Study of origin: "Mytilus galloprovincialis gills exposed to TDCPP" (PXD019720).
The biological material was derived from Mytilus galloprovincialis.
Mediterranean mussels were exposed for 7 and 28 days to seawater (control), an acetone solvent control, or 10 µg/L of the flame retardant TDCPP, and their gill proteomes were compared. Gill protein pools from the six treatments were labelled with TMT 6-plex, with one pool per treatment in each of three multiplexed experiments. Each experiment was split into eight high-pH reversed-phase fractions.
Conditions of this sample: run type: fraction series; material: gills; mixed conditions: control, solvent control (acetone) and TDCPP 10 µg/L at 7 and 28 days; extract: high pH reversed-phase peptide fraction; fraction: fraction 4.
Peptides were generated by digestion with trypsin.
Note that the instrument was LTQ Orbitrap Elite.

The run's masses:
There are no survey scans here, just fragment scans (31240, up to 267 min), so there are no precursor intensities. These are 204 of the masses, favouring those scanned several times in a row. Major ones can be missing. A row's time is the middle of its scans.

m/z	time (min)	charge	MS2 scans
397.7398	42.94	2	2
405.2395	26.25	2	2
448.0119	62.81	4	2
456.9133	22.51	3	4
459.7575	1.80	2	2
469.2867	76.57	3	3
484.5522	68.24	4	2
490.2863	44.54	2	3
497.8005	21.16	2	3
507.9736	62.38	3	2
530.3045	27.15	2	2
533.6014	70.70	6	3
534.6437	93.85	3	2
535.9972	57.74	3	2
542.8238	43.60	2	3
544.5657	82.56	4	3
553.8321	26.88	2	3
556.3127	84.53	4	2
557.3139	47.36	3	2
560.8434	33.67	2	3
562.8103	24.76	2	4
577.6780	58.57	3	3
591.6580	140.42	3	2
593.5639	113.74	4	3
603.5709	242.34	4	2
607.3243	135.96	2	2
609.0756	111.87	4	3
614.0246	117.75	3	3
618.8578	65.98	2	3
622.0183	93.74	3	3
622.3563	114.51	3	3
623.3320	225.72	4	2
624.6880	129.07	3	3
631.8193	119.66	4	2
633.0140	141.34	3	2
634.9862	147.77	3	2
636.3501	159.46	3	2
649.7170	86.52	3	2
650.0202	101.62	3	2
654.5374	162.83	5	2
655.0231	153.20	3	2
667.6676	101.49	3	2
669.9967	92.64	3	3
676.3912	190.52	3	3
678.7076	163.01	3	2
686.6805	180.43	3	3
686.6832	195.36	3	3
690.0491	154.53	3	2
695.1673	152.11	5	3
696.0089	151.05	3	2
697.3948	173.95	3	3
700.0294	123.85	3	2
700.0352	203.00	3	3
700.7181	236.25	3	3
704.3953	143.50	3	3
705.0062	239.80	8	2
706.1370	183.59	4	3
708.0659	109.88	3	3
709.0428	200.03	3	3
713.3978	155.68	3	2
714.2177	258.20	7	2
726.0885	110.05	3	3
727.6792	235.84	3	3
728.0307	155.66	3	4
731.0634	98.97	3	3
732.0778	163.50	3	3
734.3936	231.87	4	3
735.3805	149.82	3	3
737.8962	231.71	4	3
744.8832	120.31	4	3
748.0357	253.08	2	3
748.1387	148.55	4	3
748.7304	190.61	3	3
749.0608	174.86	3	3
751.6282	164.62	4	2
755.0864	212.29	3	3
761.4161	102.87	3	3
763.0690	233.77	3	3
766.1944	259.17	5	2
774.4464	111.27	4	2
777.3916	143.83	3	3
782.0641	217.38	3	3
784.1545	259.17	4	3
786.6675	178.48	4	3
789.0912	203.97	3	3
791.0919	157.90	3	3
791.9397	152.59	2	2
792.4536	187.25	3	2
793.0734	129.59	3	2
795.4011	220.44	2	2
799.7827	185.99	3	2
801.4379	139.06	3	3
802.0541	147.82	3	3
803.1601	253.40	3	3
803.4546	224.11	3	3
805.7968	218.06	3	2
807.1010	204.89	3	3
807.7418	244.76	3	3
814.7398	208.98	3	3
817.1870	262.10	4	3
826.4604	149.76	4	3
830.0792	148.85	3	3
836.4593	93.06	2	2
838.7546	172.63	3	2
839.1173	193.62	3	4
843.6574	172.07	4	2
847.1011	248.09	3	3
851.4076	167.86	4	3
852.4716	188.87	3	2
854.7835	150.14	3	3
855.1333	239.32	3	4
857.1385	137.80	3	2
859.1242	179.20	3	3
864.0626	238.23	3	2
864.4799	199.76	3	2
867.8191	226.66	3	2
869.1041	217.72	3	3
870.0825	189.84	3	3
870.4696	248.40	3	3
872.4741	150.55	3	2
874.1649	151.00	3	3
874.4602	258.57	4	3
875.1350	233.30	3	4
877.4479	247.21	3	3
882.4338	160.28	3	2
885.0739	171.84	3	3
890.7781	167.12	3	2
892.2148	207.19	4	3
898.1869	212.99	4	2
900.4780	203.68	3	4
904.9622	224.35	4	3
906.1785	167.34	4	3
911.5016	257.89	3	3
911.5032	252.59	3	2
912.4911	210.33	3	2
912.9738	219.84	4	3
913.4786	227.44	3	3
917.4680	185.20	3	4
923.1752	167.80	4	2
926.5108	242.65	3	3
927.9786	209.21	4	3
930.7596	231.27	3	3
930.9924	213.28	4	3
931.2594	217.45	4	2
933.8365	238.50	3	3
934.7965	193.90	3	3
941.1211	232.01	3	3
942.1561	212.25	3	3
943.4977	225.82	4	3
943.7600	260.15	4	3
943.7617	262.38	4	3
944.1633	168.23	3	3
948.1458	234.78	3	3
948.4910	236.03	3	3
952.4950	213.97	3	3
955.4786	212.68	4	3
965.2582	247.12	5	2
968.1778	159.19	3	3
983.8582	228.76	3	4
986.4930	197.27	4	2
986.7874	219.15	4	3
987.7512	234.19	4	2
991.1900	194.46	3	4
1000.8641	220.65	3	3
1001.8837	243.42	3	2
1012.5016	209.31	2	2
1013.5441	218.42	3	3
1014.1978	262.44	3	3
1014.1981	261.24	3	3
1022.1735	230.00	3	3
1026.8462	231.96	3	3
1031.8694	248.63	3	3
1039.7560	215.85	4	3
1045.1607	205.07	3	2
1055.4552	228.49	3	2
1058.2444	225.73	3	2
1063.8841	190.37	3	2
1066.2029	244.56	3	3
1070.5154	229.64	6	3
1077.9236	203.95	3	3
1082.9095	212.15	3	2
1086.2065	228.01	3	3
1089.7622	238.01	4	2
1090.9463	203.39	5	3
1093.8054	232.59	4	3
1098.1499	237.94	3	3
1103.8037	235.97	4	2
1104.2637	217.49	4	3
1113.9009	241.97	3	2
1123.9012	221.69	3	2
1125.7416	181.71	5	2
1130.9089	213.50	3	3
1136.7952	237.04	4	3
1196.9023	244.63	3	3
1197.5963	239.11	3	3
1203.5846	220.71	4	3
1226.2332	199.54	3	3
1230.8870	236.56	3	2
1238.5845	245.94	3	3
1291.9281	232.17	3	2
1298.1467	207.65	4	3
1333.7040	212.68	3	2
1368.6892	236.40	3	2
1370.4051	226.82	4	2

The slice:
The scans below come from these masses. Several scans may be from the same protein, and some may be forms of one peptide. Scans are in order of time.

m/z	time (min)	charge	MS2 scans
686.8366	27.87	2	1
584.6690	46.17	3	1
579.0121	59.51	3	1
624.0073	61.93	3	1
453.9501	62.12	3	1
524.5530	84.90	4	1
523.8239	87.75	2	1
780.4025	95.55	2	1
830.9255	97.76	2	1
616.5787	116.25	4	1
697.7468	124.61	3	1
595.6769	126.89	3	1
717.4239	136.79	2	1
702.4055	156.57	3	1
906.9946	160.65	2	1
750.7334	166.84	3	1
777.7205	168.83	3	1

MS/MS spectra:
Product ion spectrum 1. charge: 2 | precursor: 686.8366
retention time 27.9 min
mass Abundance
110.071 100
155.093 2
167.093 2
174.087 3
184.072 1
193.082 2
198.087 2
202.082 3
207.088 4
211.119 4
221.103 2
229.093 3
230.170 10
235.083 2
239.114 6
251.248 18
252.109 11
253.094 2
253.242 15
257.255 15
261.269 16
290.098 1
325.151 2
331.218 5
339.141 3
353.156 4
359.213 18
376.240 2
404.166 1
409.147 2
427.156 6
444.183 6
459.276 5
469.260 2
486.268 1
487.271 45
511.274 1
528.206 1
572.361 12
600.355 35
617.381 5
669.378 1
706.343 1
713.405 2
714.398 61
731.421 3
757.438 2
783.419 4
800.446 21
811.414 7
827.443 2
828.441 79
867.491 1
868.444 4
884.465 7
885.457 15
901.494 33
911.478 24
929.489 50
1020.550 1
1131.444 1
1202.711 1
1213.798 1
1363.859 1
Matched peaks:
193.082  y2 +SS
444.183  y4 +HN
359.213  b1 +(+229.16)-E
487.271  b2 +Q
600.355  b3 +L
714.398  b4 +N
828.441  b5 +N
929.489  b6 +T
290.098  y3-17
427.156  y4-17
528.206  y5-17
469.260  b2-18
811.414  b5-17
911.478  b6-18
331.218  a1
459.276  a2
572.361  a3
800.446  a5
901.494  a6
174.087  internal NS-28
184.072  internal NS-18
202.082  internal NS
211.119  internal TH-28
221.103  internal TH-18
229.093  internal NN
239.114  internal TH
252.109  internal HN
339.141  internal HNS
353.156  internal NTH
110.071  Imm-H
230.170  tag ion
Best candidate: (+229.16)-EQLNNTHNSS
Confidence: very high

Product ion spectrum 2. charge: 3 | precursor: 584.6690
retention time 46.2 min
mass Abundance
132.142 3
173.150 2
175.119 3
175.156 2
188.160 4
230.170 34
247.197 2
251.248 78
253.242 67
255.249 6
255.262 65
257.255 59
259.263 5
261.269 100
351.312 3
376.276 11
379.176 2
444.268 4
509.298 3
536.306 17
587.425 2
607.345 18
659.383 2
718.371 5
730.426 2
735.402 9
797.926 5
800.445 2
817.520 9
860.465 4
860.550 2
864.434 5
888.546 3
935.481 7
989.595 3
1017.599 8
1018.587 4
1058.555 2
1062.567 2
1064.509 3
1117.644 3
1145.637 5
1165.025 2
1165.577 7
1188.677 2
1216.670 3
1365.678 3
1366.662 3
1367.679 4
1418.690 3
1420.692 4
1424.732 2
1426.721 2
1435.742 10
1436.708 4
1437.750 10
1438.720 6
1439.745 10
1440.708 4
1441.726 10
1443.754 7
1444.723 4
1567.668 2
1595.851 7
Matched peaks:
376.276  y1 +K(+229.16)
536.306  y2 +C(+57.02)
607.345  y3 +A
735.402  y4 +Q
864.434  y5 +E
935.481  y6 +A
1064.509  y7 +E
1165.577  y8 +T
587.425  b1 +(+229.16)-K(+229.16)
817.520  b3 +TE
888.546  b4 +A
1017.599  b5 +E
509.298  b5^2
1145.637  b6 +Q
1216.670  b7 +A
718.371  y4-17
230.170  tag ion
Best candidate: (+229.16)-K(+229.16)TEAEQAC(+57.02)K(+229.16)
Confidence: very high

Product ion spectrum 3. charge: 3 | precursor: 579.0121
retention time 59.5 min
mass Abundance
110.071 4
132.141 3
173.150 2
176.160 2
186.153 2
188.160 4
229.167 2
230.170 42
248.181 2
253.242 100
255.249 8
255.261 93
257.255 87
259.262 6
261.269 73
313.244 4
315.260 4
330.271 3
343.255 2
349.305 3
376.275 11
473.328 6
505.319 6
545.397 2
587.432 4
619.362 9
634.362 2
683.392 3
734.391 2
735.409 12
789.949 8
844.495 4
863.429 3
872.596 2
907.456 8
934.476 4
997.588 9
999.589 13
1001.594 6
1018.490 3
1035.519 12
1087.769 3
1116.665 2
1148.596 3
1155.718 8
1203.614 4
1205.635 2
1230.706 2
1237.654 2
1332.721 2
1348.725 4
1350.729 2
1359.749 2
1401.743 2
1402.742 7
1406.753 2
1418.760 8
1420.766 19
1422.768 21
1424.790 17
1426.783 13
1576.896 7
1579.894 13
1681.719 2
Matched peaks:
376.275  y1 +K(+229.16)
505.319  y2 +E
634.362  y3 +E
735.409  y4 +T
907.456  y6 +GD
1035.519  y7 +Q
343.255  b1 +(+229.16)-L
1230.706  b7
1359.749  b8 +E
1018.490  y7-17
315.260  a1
230.170  tag ion
Best candidate: (+229.16)-LK(+229.16)QGDTEEK(+229.16)
Confidence: high

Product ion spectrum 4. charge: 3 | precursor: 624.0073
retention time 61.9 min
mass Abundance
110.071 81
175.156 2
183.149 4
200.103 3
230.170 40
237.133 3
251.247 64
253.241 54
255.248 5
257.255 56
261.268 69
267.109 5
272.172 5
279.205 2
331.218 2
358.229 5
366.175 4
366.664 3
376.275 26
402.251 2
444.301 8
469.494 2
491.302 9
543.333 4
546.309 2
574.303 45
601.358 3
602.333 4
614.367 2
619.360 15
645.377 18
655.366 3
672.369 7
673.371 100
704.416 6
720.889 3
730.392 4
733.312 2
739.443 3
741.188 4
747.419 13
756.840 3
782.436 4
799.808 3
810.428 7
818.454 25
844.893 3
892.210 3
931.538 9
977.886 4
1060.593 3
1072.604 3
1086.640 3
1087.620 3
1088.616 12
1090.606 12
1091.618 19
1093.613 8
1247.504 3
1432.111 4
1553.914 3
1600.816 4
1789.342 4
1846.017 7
Matched peaks:
376.275  y1 +K(+229.16)
491.302  y2 +D
619.360  y3 +Q
747.419  y4 +Q
818.454  y5 +A
931.538  y6 +I
358.229  b1 +(+229.16)-Q
574.303  b3 +SE
673.371  b4 +V
810.428  b5 +H
602.333  y3-17
730.392  y4-17
655.366  b4-18
546.309  a3
645.377  a4
782.436  a5
200.103  internal AQ
237.133  internal VH
267.109  internal HE
366.175  internal EVH
110.071  Imm-H
230.170  tag ion
Best candidate: (+229.16)-QSEVHEIAQQDK(+229.16)
Confidence: very high

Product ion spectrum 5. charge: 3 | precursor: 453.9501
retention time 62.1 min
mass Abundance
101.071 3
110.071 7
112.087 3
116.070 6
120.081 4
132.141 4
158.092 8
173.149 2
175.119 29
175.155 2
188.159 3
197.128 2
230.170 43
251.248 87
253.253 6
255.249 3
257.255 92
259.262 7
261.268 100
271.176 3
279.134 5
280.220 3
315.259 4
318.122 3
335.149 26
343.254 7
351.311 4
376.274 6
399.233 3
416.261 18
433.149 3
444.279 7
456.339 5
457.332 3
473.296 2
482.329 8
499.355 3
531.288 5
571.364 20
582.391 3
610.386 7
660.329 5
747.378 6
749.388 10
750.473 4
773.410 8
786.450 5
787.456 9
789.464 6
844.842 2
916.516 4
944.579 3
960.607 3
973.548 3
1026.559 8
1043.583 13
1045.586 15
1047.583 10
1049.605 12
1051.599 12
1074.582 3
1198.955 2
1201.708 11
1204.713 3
Matched peaks:
175.119  y1 +R
416.261  y3 +QI
531.288  y4 +D
660.329  y5 +E
773.410  y6 +L
944.579  b4
158.092  y1-17
271.176  y2-17
399.233  y3-17
101.071  Imm-Q
112.087  Imm-R-17
230.170  tag ion
Best candidate: (+229.16)-K(+229.16)LEDQIR
Confidence: high

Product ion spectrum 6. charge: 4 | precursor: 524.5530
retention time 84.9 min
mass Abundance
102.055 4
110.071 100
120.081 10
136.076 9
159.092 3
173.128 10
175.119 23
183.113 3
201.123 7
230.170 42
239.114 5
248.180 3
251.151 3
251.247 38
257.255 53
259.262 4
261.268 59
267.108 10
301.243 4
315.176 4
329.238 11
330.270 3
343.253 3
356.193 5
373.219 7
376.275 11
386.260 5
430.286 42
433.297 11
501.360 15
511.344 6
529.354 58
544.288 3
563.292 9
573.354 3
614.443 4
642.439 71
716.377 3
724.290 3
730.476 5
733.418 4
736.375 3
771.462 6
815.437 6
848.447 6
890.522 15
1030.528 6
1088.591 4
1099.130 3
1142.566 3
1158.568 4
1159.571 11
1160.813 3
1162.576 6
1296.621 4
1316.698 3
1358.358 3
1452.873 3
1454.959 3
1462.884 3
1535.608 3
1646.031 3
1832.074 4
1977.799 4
Matched peaks:
175.119  y1 +R
373.219  y3 +PT
730.476  y4 +K(+229.16)
1088.591  y7 +DQD
1316.698  y9 +EV
329.238  b1 +(+229.16)-V
430.286  b2 +T
529.354  b3 +V
642.439  b4 +L
356.193  y3-17
511.344  b3-18
890.522  b6-18
301.243  a1
501.360  a3
614.443  a4
173.128  internal TV-28
183.113  internal TV-18
201.123  internal TV
239.114  internal HE-28
251.151  internal LH
267.108  internal HE
716.377  internal DQDK(+229.16)
102.055  Imm-E
110.071  Imm-H
230.170  tag ion
Best candidate: (+229.16)-VTVLHEVDQDK(+229.16)PTR
Confidence: very high

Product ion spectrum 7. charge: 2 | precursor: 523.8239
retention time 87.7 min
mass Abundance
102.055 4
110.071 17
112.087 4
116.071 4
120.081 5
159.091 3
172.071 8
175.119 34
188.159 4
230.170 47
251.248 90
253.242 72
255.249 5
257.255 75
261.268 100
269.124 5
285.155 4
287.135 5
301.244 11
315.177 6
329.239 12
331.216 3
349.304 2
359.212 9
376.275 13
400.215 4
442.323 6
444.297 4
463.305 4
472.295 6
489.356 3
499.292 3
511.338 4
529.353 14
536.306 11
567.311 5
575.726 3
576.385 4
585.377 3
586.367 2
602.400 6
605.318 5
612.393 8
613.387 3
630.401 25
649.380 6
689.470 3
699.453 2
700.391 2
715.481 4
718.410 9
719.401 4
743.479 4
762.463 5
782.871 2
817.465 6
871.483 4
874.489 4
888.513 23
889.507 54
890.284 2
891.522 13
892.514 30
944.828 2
Matched peaks:
175.119  y1 +R
605.318  y5
718.410  y6 +L
329.239  b1 +(+229.16)-V
442.323  b2 +L
529.353  b3 +S
630.401  b4 +T
743.479  b5 +L
287.135  y2-17
400.215  y3-17
700.391  y6-18
511.338  b3-18
612.393  b4-18
301.244  a1
102.055  Imm-E
112.087  Imm-R-17
230.170  tag ion
Best candidate: (+229.16)-VLSTLER
Confidence: moderate
Close rivals: (+229.16)-VISTLER - very low
The I/L forms fit the peaks equally well.

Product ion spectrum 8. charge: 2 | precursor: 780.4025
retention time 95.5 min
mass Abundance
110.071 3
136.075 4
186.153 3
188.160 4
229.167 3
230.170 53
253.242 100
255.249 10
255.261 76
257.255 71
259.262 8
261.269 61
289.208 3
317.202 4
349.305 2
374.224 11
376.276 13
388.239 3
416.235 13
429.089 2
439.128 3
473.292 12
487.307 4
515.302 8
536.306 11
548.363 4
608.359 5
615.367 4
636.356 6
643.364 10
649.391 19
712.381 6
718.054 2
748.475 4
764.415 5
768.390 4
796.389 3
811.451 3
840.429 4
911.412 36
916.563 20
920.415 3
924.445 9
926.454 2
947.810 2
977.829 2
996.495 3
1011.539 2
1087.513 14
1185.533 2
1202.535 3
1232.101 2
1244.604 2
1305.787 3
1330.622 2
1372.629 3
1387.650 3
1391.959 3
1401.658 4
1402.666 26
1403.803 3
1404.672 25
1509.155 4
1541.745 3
Matched peaks:
376.276  y1 +K(+229.16)
536.306  y2 +C(+57.02)
649.391  y3 +I
764.415  y4 +D
924.445  y5 +C(+57.02)
1087.513  y6 +Y
317.202  b1 +(+229.16)-S
374.224  b2 +G
473.292  b3 +V
636.356  b4 +Y
796.389  b5 +C(+57.02)
911.412  b6 +D
289.208  a1
608.359  a4
768.390  a5
439.128  internal YC(+57.02)D
136.075  Imm-Y
230.170  tag ion
Best candidate: (+229.16)-SGVYC(+57.02)DIC(+57.02)K(+229.16)
Confidence: very high

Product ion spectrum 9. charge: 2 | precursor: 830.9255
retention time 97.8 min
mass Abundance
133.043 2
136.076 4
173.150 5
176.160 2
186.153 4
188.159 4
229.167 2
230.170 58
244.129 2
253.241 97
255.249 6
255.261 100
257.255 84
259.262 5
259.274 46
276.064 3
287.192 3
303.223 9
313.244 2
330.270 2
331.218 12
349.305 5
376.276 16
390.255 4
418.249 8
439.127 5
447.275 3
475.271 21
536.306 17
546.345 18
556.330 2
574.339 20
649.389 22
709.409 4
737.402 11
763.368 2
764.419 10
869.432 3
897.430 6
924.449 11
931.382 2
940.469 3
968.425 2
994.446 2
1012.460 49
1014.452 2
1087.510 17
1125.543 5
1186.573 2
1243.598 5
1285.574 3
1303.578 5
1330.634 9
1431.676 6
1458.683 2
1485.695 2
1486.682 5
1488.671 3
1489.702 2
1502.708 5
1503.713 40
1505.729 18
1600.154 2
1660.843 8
Relative to scan 8, this peptide measures about 101.05 Da heavier. The peaks in common include that scan's y1, y2, y3, y4, y5 and y6. Shifted by that mass: scan 8's b1 to 418.249 (b2 here), b2 to 475.271 (b3 here), b3 to 574.339 (b4 here), b4 to 737.402 (b5 here), b5 to 897.430 (b6 here).
Matched peaks:
376.276  y1 +K(+229.16)
536.306  y2 +C(+57.02)
649.389  y3 +I
764.419  y4 +D
924.449  y5 +C(+57.02)
1087.510  y6 +Y
1186.573  y7 +V
1243.598  y8 +G
1330.634  y9 +S
331.218  b1 +(+229.16)-T
418.249  b2 +S
475.271  b3 +G
574.339  b4 +V
737.402  b5 +Y
897.430  b6 +C(+57.02)
1012.460  b7 +D
1125.543  b8 +I
1285.574  b9 +C(+57.02)
556.330  b4-18
994.446  b7-18
303.223  a1
390.255  a2
447.275  a3
546.345  a4
709.409  a5
869.432  a6
1660.843  parent
244.129  internal SGV
439.127  internal YC(+57.02)D
133.043  Imm-C(cam)
136.076  Imm-Y
230.170  tag ion
Best candidate: (+229.16)-TSGVYC(+57.02)DIC(+57.02)K(+229.16)
Confidence: very high

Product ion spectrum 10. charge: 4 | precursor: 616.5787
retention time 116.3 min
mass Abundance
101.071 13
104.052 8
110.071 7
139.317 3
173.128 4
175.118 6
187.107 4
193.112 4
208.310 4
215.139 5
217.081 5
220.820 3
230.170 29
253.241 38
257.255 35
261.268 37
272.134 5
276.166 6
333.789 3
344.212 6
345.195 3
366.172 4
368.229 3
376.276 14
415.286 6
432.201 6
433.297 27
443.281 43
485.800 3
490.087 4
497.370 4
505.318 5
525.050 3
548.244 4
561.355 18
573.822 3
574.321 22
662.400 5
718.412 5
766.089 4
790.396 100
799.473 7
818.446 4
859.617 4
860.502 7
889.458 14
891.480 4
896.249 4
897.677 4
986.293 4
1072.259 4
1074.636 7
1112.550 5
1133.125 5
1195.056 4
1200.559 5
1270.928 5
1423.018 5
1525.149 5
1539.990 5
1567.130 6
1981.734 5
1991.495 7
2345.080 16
Matched peaks:
376.276  y1 +K(+229.16)
433.297  y2 +G
561.355  y3 +Q
662.400  y4 +T
860.502  y6 +PT
344.212  b1 +(+229.16)-N
443.281  b2 +V
574.321  b3 +M
790.396  b5 +TD
889.458  b6 +V
415.286  a2
217.081  internal TD
272.134  internal DR
101.071  Imm-Q
104.052  Imm-M
230.170  tag ion
Best candidate: (+229.16)-NVMTDVQSLDRDPTTQGK(+229.16)
Confidence: very high

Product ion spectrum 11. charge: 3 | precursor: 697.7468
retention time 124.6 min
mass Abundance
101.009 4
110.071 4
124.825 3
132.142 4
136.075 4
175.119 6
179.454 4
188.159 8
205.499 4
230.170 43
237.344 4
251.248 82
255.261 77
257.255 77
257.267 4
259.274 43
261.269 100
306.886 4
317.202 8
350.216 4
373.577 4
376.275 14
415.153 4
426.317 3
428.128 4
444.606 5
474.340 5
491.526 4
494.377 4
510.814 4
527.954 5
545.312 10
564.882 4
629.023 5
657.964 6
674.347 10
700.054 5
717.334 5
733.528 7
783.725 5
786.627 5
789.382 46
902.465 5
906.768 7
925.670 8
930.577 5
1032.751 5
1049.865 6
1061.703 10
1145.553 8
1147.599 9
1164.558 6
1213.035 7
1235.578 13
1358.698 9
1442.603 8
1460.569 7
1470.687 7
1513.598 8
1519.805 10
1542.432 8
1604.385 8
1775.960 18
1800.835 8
Matched peaks:
376.275  y1 +K(+229.16)
733.528  y2 +K(+229.16)
474.340  y4^2 +TL
1061.703  y5 +N
317.202  b1 +(+229.16)-S
545.312  b3 +VE
789.382  b5 +ED
902.465  b6 +I
1358.698  b10
230.170  tag ion
Best candidate: (+229.16)-SVEEDIQNTLK(+229.16)K(+229.16)
Confidence: very high

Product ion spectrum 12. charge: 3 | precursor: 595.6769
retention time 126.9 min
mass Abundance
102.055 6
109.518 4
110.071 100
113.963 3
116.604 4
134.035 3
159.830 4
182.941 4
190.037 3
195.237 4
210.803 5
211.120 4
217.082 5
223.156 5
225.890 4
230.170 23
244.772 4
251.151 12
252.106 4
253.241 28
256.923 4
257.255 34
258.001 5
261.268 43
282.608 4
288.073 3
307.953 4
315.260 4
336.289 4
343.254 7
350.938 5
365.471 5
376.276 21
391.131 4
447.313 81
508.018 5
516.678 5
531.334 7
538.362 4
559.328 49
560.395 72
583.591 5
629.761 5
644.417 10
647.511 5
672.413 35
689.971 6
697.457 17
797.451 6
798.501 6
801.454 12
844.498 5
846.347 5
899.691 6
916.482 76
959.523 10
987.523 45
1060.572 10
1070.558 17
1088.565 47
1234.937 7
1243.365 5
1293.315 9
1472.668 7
Matched peaks:
376.276  y1 +K(+229.16)
447.313  y2 +A
560.395  y3 +L
697.457  y4 +H
798.501  y5 +T
343.254  b1 +(+229.16)-I
559.328  b3 +SE
672.413  b4 +I
801.454  b5 +E
916.482  b6 +D
987.523  b7 +A
1088.565  b8 +T
1070.558  b8-18
315.260  a1
531.334  a3
644.417  a4
959.523  a7
1060.572  a8
217.082  internal SE
223.156  internal HL-28
251.151  internal HL
102.055  Imm-E
110.071  Imm-H
230.170  tag ion
Best candidate: (+229.16)-ISEIEDATHLAK(+229.16)
Confidence: very high

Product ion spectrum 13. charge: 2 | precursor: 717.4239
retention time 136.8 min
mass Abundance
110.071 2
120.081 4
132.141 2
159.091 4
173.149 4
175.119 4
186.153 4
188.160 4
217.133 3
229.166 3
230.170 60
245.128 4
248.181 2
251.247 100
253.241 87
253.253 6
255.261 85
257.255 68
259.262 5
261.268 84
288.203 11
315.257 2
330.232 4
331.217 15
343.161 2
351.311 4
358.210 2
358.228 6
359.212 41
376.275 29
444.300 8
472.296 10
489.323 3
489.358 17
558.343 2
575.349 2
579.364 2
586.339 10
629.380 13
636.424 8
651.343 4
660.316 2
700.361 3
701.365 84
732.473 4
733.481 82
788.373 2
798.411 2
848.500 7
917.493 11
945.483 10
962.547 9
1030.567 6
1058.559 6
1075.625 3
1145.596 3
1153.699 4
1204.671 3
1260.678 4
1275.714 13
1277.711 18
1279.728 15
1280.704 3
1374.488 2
Matched peaks:
376.275  y1 +K(+229.16)
489.358  y2 +L
636.424  y3 +F
733.481  y4 +P
848.500  y5 +D
962.547  y6 +N
1075.625  y7 +I
359.212  b1 +(+229.16)-E
472.296  b2 +I
586.339  b3 +N
701.365  b4 +D
798.411  b5 +P
945.483  b6 +F
1058.559  b7 +L
331.217  a1
444.300  a2
558.343  a3
917.493  a6
1030.567  a7
343.161  internal IND
358.210  internal PFL
120.081  Imm-F
230.170  tag ion
Best candidate: (+229.16)-EINDPFLK(+229.16)
Confidence: very high

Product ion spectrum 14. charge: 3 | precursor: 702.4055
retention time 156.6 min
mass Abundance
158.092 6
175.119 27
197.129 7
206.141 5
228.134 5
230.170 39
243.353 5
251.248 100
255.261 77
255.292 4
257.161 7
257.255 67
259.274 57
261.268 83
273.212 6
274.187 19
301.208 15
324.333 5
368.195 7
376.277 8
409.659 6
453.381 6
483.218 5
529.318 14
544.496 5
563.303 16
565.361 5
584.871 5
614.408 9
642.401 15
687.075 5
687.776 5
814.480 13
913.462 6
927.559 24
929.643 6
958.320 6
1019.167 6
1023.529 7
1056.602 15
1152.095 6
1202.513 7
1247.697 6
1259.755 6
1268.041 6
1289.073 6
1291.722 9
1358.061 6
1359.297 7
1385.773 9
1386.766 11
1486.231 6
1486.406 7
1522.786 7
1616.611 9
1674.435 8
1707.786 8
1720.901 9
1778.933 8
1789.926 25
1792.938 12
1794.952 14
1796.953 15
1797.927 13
Matched peaks:
175.119  y1 +R
274.187  y2 +V
814.480  y7
927.559  y8 +I
1056.602  y9 +E
301.208  b1 +(+229.16)-A
563.303  b3 +FD
1291.722  b7
158.092  y1-17
257.161  y2-17
273.212  a1
230.170  tag ion
Best candidate: (+229.16)-AFDEK(+229.16)EIALLNEVR
Confidence: very high

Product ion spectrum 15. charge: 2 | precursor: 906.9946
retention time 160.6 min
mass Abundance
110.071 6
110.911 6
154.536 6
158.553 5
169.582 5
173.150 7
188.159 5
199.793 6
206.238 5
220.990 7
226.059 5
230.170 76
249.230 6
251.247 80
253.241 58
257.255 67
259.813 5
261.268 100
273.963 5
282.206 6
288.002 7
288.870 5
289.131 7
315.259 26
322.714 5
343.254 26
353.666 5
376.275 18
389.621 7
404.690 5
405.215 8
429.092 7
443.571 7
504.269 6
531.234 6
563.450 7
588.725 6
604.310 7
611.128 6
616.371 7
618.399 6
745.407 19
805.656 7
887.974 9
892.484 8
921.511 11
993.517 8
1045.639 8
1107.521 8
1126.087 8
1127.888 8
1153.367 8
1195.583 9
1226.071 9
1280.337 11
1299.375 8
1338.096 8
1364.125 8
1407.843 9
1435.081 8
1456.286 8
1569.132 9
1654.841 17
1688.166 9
Matched peaks:
376.275  y1 +K(+229.16)
618.399  y3 +EL
921.511  y6 +TSD
343.254  b1 +(+229.16)-I
616.371  b3 +IC(+57.02)
745.407  b4 +E
892.484  b5 +F
993.517  b6 +T
1195.583  b8 +SD
315.259  a1
230.170  tag ion
Best candidate: (+229.16)-IIC(+57.02)EFTSDELK(+229.16)
Confidence: very high

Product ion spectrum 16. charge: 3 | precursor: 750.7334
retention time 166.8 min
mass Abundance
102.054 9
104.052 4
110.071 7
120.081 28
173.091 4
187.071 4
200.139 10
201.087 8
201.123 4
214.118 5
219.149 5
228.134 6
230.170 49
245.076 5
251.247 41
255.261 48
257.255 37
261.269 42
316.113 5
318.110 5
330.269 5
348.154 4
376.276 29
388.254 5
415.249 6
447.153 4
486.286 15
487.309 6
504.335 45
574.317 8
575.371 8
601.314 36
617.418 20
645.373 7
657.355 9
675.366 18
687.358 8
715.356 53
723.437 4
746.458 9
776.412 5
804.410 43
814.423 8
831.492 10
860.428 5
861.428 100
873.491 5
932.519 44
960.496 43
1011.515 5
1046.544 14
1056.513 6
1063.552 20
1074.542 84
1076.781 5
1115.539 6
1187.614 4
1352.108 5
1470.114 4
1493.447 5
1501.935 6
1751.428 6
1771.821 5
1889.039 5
Matched peaks:
376.276  y1 +K(+229.16)
504.335  y2 +Q
617.418  y3 +I
746.458  y4 +E
932.519  y6 +AD
1063.552  y7 +M
574.317  b3 +(+229.16)-WAS
675.366  b4 +T
804.410  b5 +E
861.428  b6 +G
960.496  b7 +V
1074.542  b8 +N
1187.614  b9 +I
487.309  y2-17
1046.544  y7-17
657.355  b4-18
1056.513  b8-18
388.254  a1
776.412  a5
187.071  internal EG
200.139  internal NI-28
214.118  internal VN
228.134  internal NI
245.076  internal DE
316.113  internal ADE
318.110  internal MAD
447.153  internal MADE
102.054  Imm-E
104.052  Imm-M
230.170  tag ion
Best candidate: (+229.16)-WASTEGVNIMADEIQK(+229.16)
Confidence: very high

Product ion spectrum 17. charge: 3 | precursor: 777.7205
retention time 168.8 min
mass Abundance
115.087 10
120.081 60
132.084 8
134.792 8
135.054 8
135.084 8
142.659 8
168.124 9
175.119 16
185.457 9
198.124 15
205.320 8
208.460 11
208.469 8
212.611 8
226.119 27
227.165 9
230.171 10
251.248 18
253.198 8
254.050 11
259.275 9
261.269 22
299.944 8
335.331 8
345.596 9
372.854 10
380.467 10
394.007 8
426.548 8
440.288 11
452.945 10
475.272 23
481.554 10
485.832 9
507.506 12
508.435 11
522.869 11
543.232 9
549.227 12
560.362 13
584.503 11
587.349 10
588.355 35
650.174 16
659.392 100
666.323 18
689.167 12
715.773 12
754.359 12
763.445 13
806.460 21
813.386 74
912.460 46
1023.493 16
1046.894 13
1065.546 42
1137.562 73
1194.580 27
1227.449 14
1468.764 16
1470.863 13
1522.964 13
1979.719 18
Matched peaks:
175.119  y1 +R
666.323  y5
813.386  y6 +F
912.460  y7 +V
1137.562  y9 +PQ
475.272  b3 +(+229.16)-GTS
588.355  b4 +I
659.392  b5 +A
806.460  b6 +F
1065.546  b9 +GSD
1194.580  b10 +E
1023.493  y8-17
560.362  a4
198.124  internal PQ-28
226.119  internal PQ
120.081  Imm-F
230.171  tag ion
Best candidate: (+229.16)-GTSIAFGSDEPQVFSEFQR
Confidence: very high

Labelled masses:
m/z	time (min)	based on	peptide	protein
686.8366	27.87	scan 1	(+229.16)-EQLNNTHNSS	Serine/threonine-protein phosphatase (A0A8B6EP96)
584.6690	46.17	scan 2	(+229.16)-K(+229.16)TEAEQAC(+57.02)K(+229.16)	Uncharacterized protein (A0A8B6G8X2)
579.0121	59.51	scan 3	(+229.16)-LK(+229.16)QGDTEEK(+229.16)	Saposin (A0A8B6D0W8)
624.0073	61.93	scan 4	(+229.16)-QSEVHEIAQQDK(+229.16)	non-specific serine/threonine protein kinase (A0A8B6GUF9)
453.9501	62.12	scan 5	(+229.16)-K(+229.16)LEDQIR	non-specific serine/threonine protein kinase (A0A8B6GUF9)
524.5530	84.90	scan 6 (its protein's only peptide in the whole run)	(+229.16)-VTVLHEVDQDK(+229.16)PTR	Regucalcin (A0A8B6HEL4) (rests on one peptide)
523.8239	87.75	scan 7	(+229.16)-VLSTLER (I or L uncertain)	Saposin (A0A8B6D0W8)
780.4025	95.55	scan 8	(+229.16)-SGVYC(+57.02)DIC(+57.02)K(+229.16)	Saposin (A0A8B6D0W8)
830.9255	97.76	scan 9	(+229.16)-TSGVYC(+57.02)DIC(+57.02)K(+229.16)	Saposin (A0A8B6D0W8)
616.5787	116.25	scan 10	(+229.16)-NVMTDVQSLDRDPTTQGK(+229.16)	Saposin (A0A8B6D0W8)
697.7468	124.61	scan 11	(+229.16)-SVEEDIQNTLK(+229.16)K(+229.16)	26S proteasome regulatory subunit 7 (A0A8B6D816)
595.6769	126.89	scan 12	(+229.16)-ISEIEDATHLAK(+229.16)	Band 7 domain-containing protein (A0A8B6GGD0)
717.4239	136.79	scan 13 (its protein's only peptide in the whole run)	(+229.16)-EINDPFLK(+229.16)	Cilia- and flagella-associated protein 299 (A0A8B6FJS1) (rests on one peptide)
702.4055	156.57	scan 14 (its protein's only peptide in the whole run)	(+229.16)-AFDEK(+229.16)EIALLNEVR	TBC1 domain family member 31 (A0A8B6GSH5) (rests on one peptide)
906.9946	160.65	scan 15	(+229.16)-IIC(+57.02)EFTSDELK(+229.16)	Uncharacterized protein (A0A8B6G8X2)
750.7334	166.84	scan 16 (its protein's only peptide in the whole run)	(+229.16)-WASTEGVNIMADEIQK(+229.16)	Profilin (A0A8B6CHE6) (rests on one peptide)
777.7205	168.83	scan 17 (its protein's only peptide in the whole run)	(+229.16)-GTSIAFGSDEPQVFSEFQR	Uncharacterized protein (A0A8B6H5N1) (rests on one peptide)

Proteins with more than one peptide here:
- Scans 2 and 15: 2 peptides of Uncharacterized protein (MGAL_10B026465, A0A8B6G8X2). These scans cover residues 60-70 and 252-260 of its 292 residues.
- Scans 3, 7, 8, 9 and 10: 5 peptides of Saposin (MGAL_10B011361, A0A8B6D0W8). These scans cover residues 80-88, 277-294, 385-394 and 576-582 of its 808 residues.
- Scans 4 and 5: 2 peptides of non-specific serine/threonine protein kinase (MGAL_10B030722, A0A8B6GUF9). These scans cover residues 432-438 and 1218-1229 of its 1372 residues.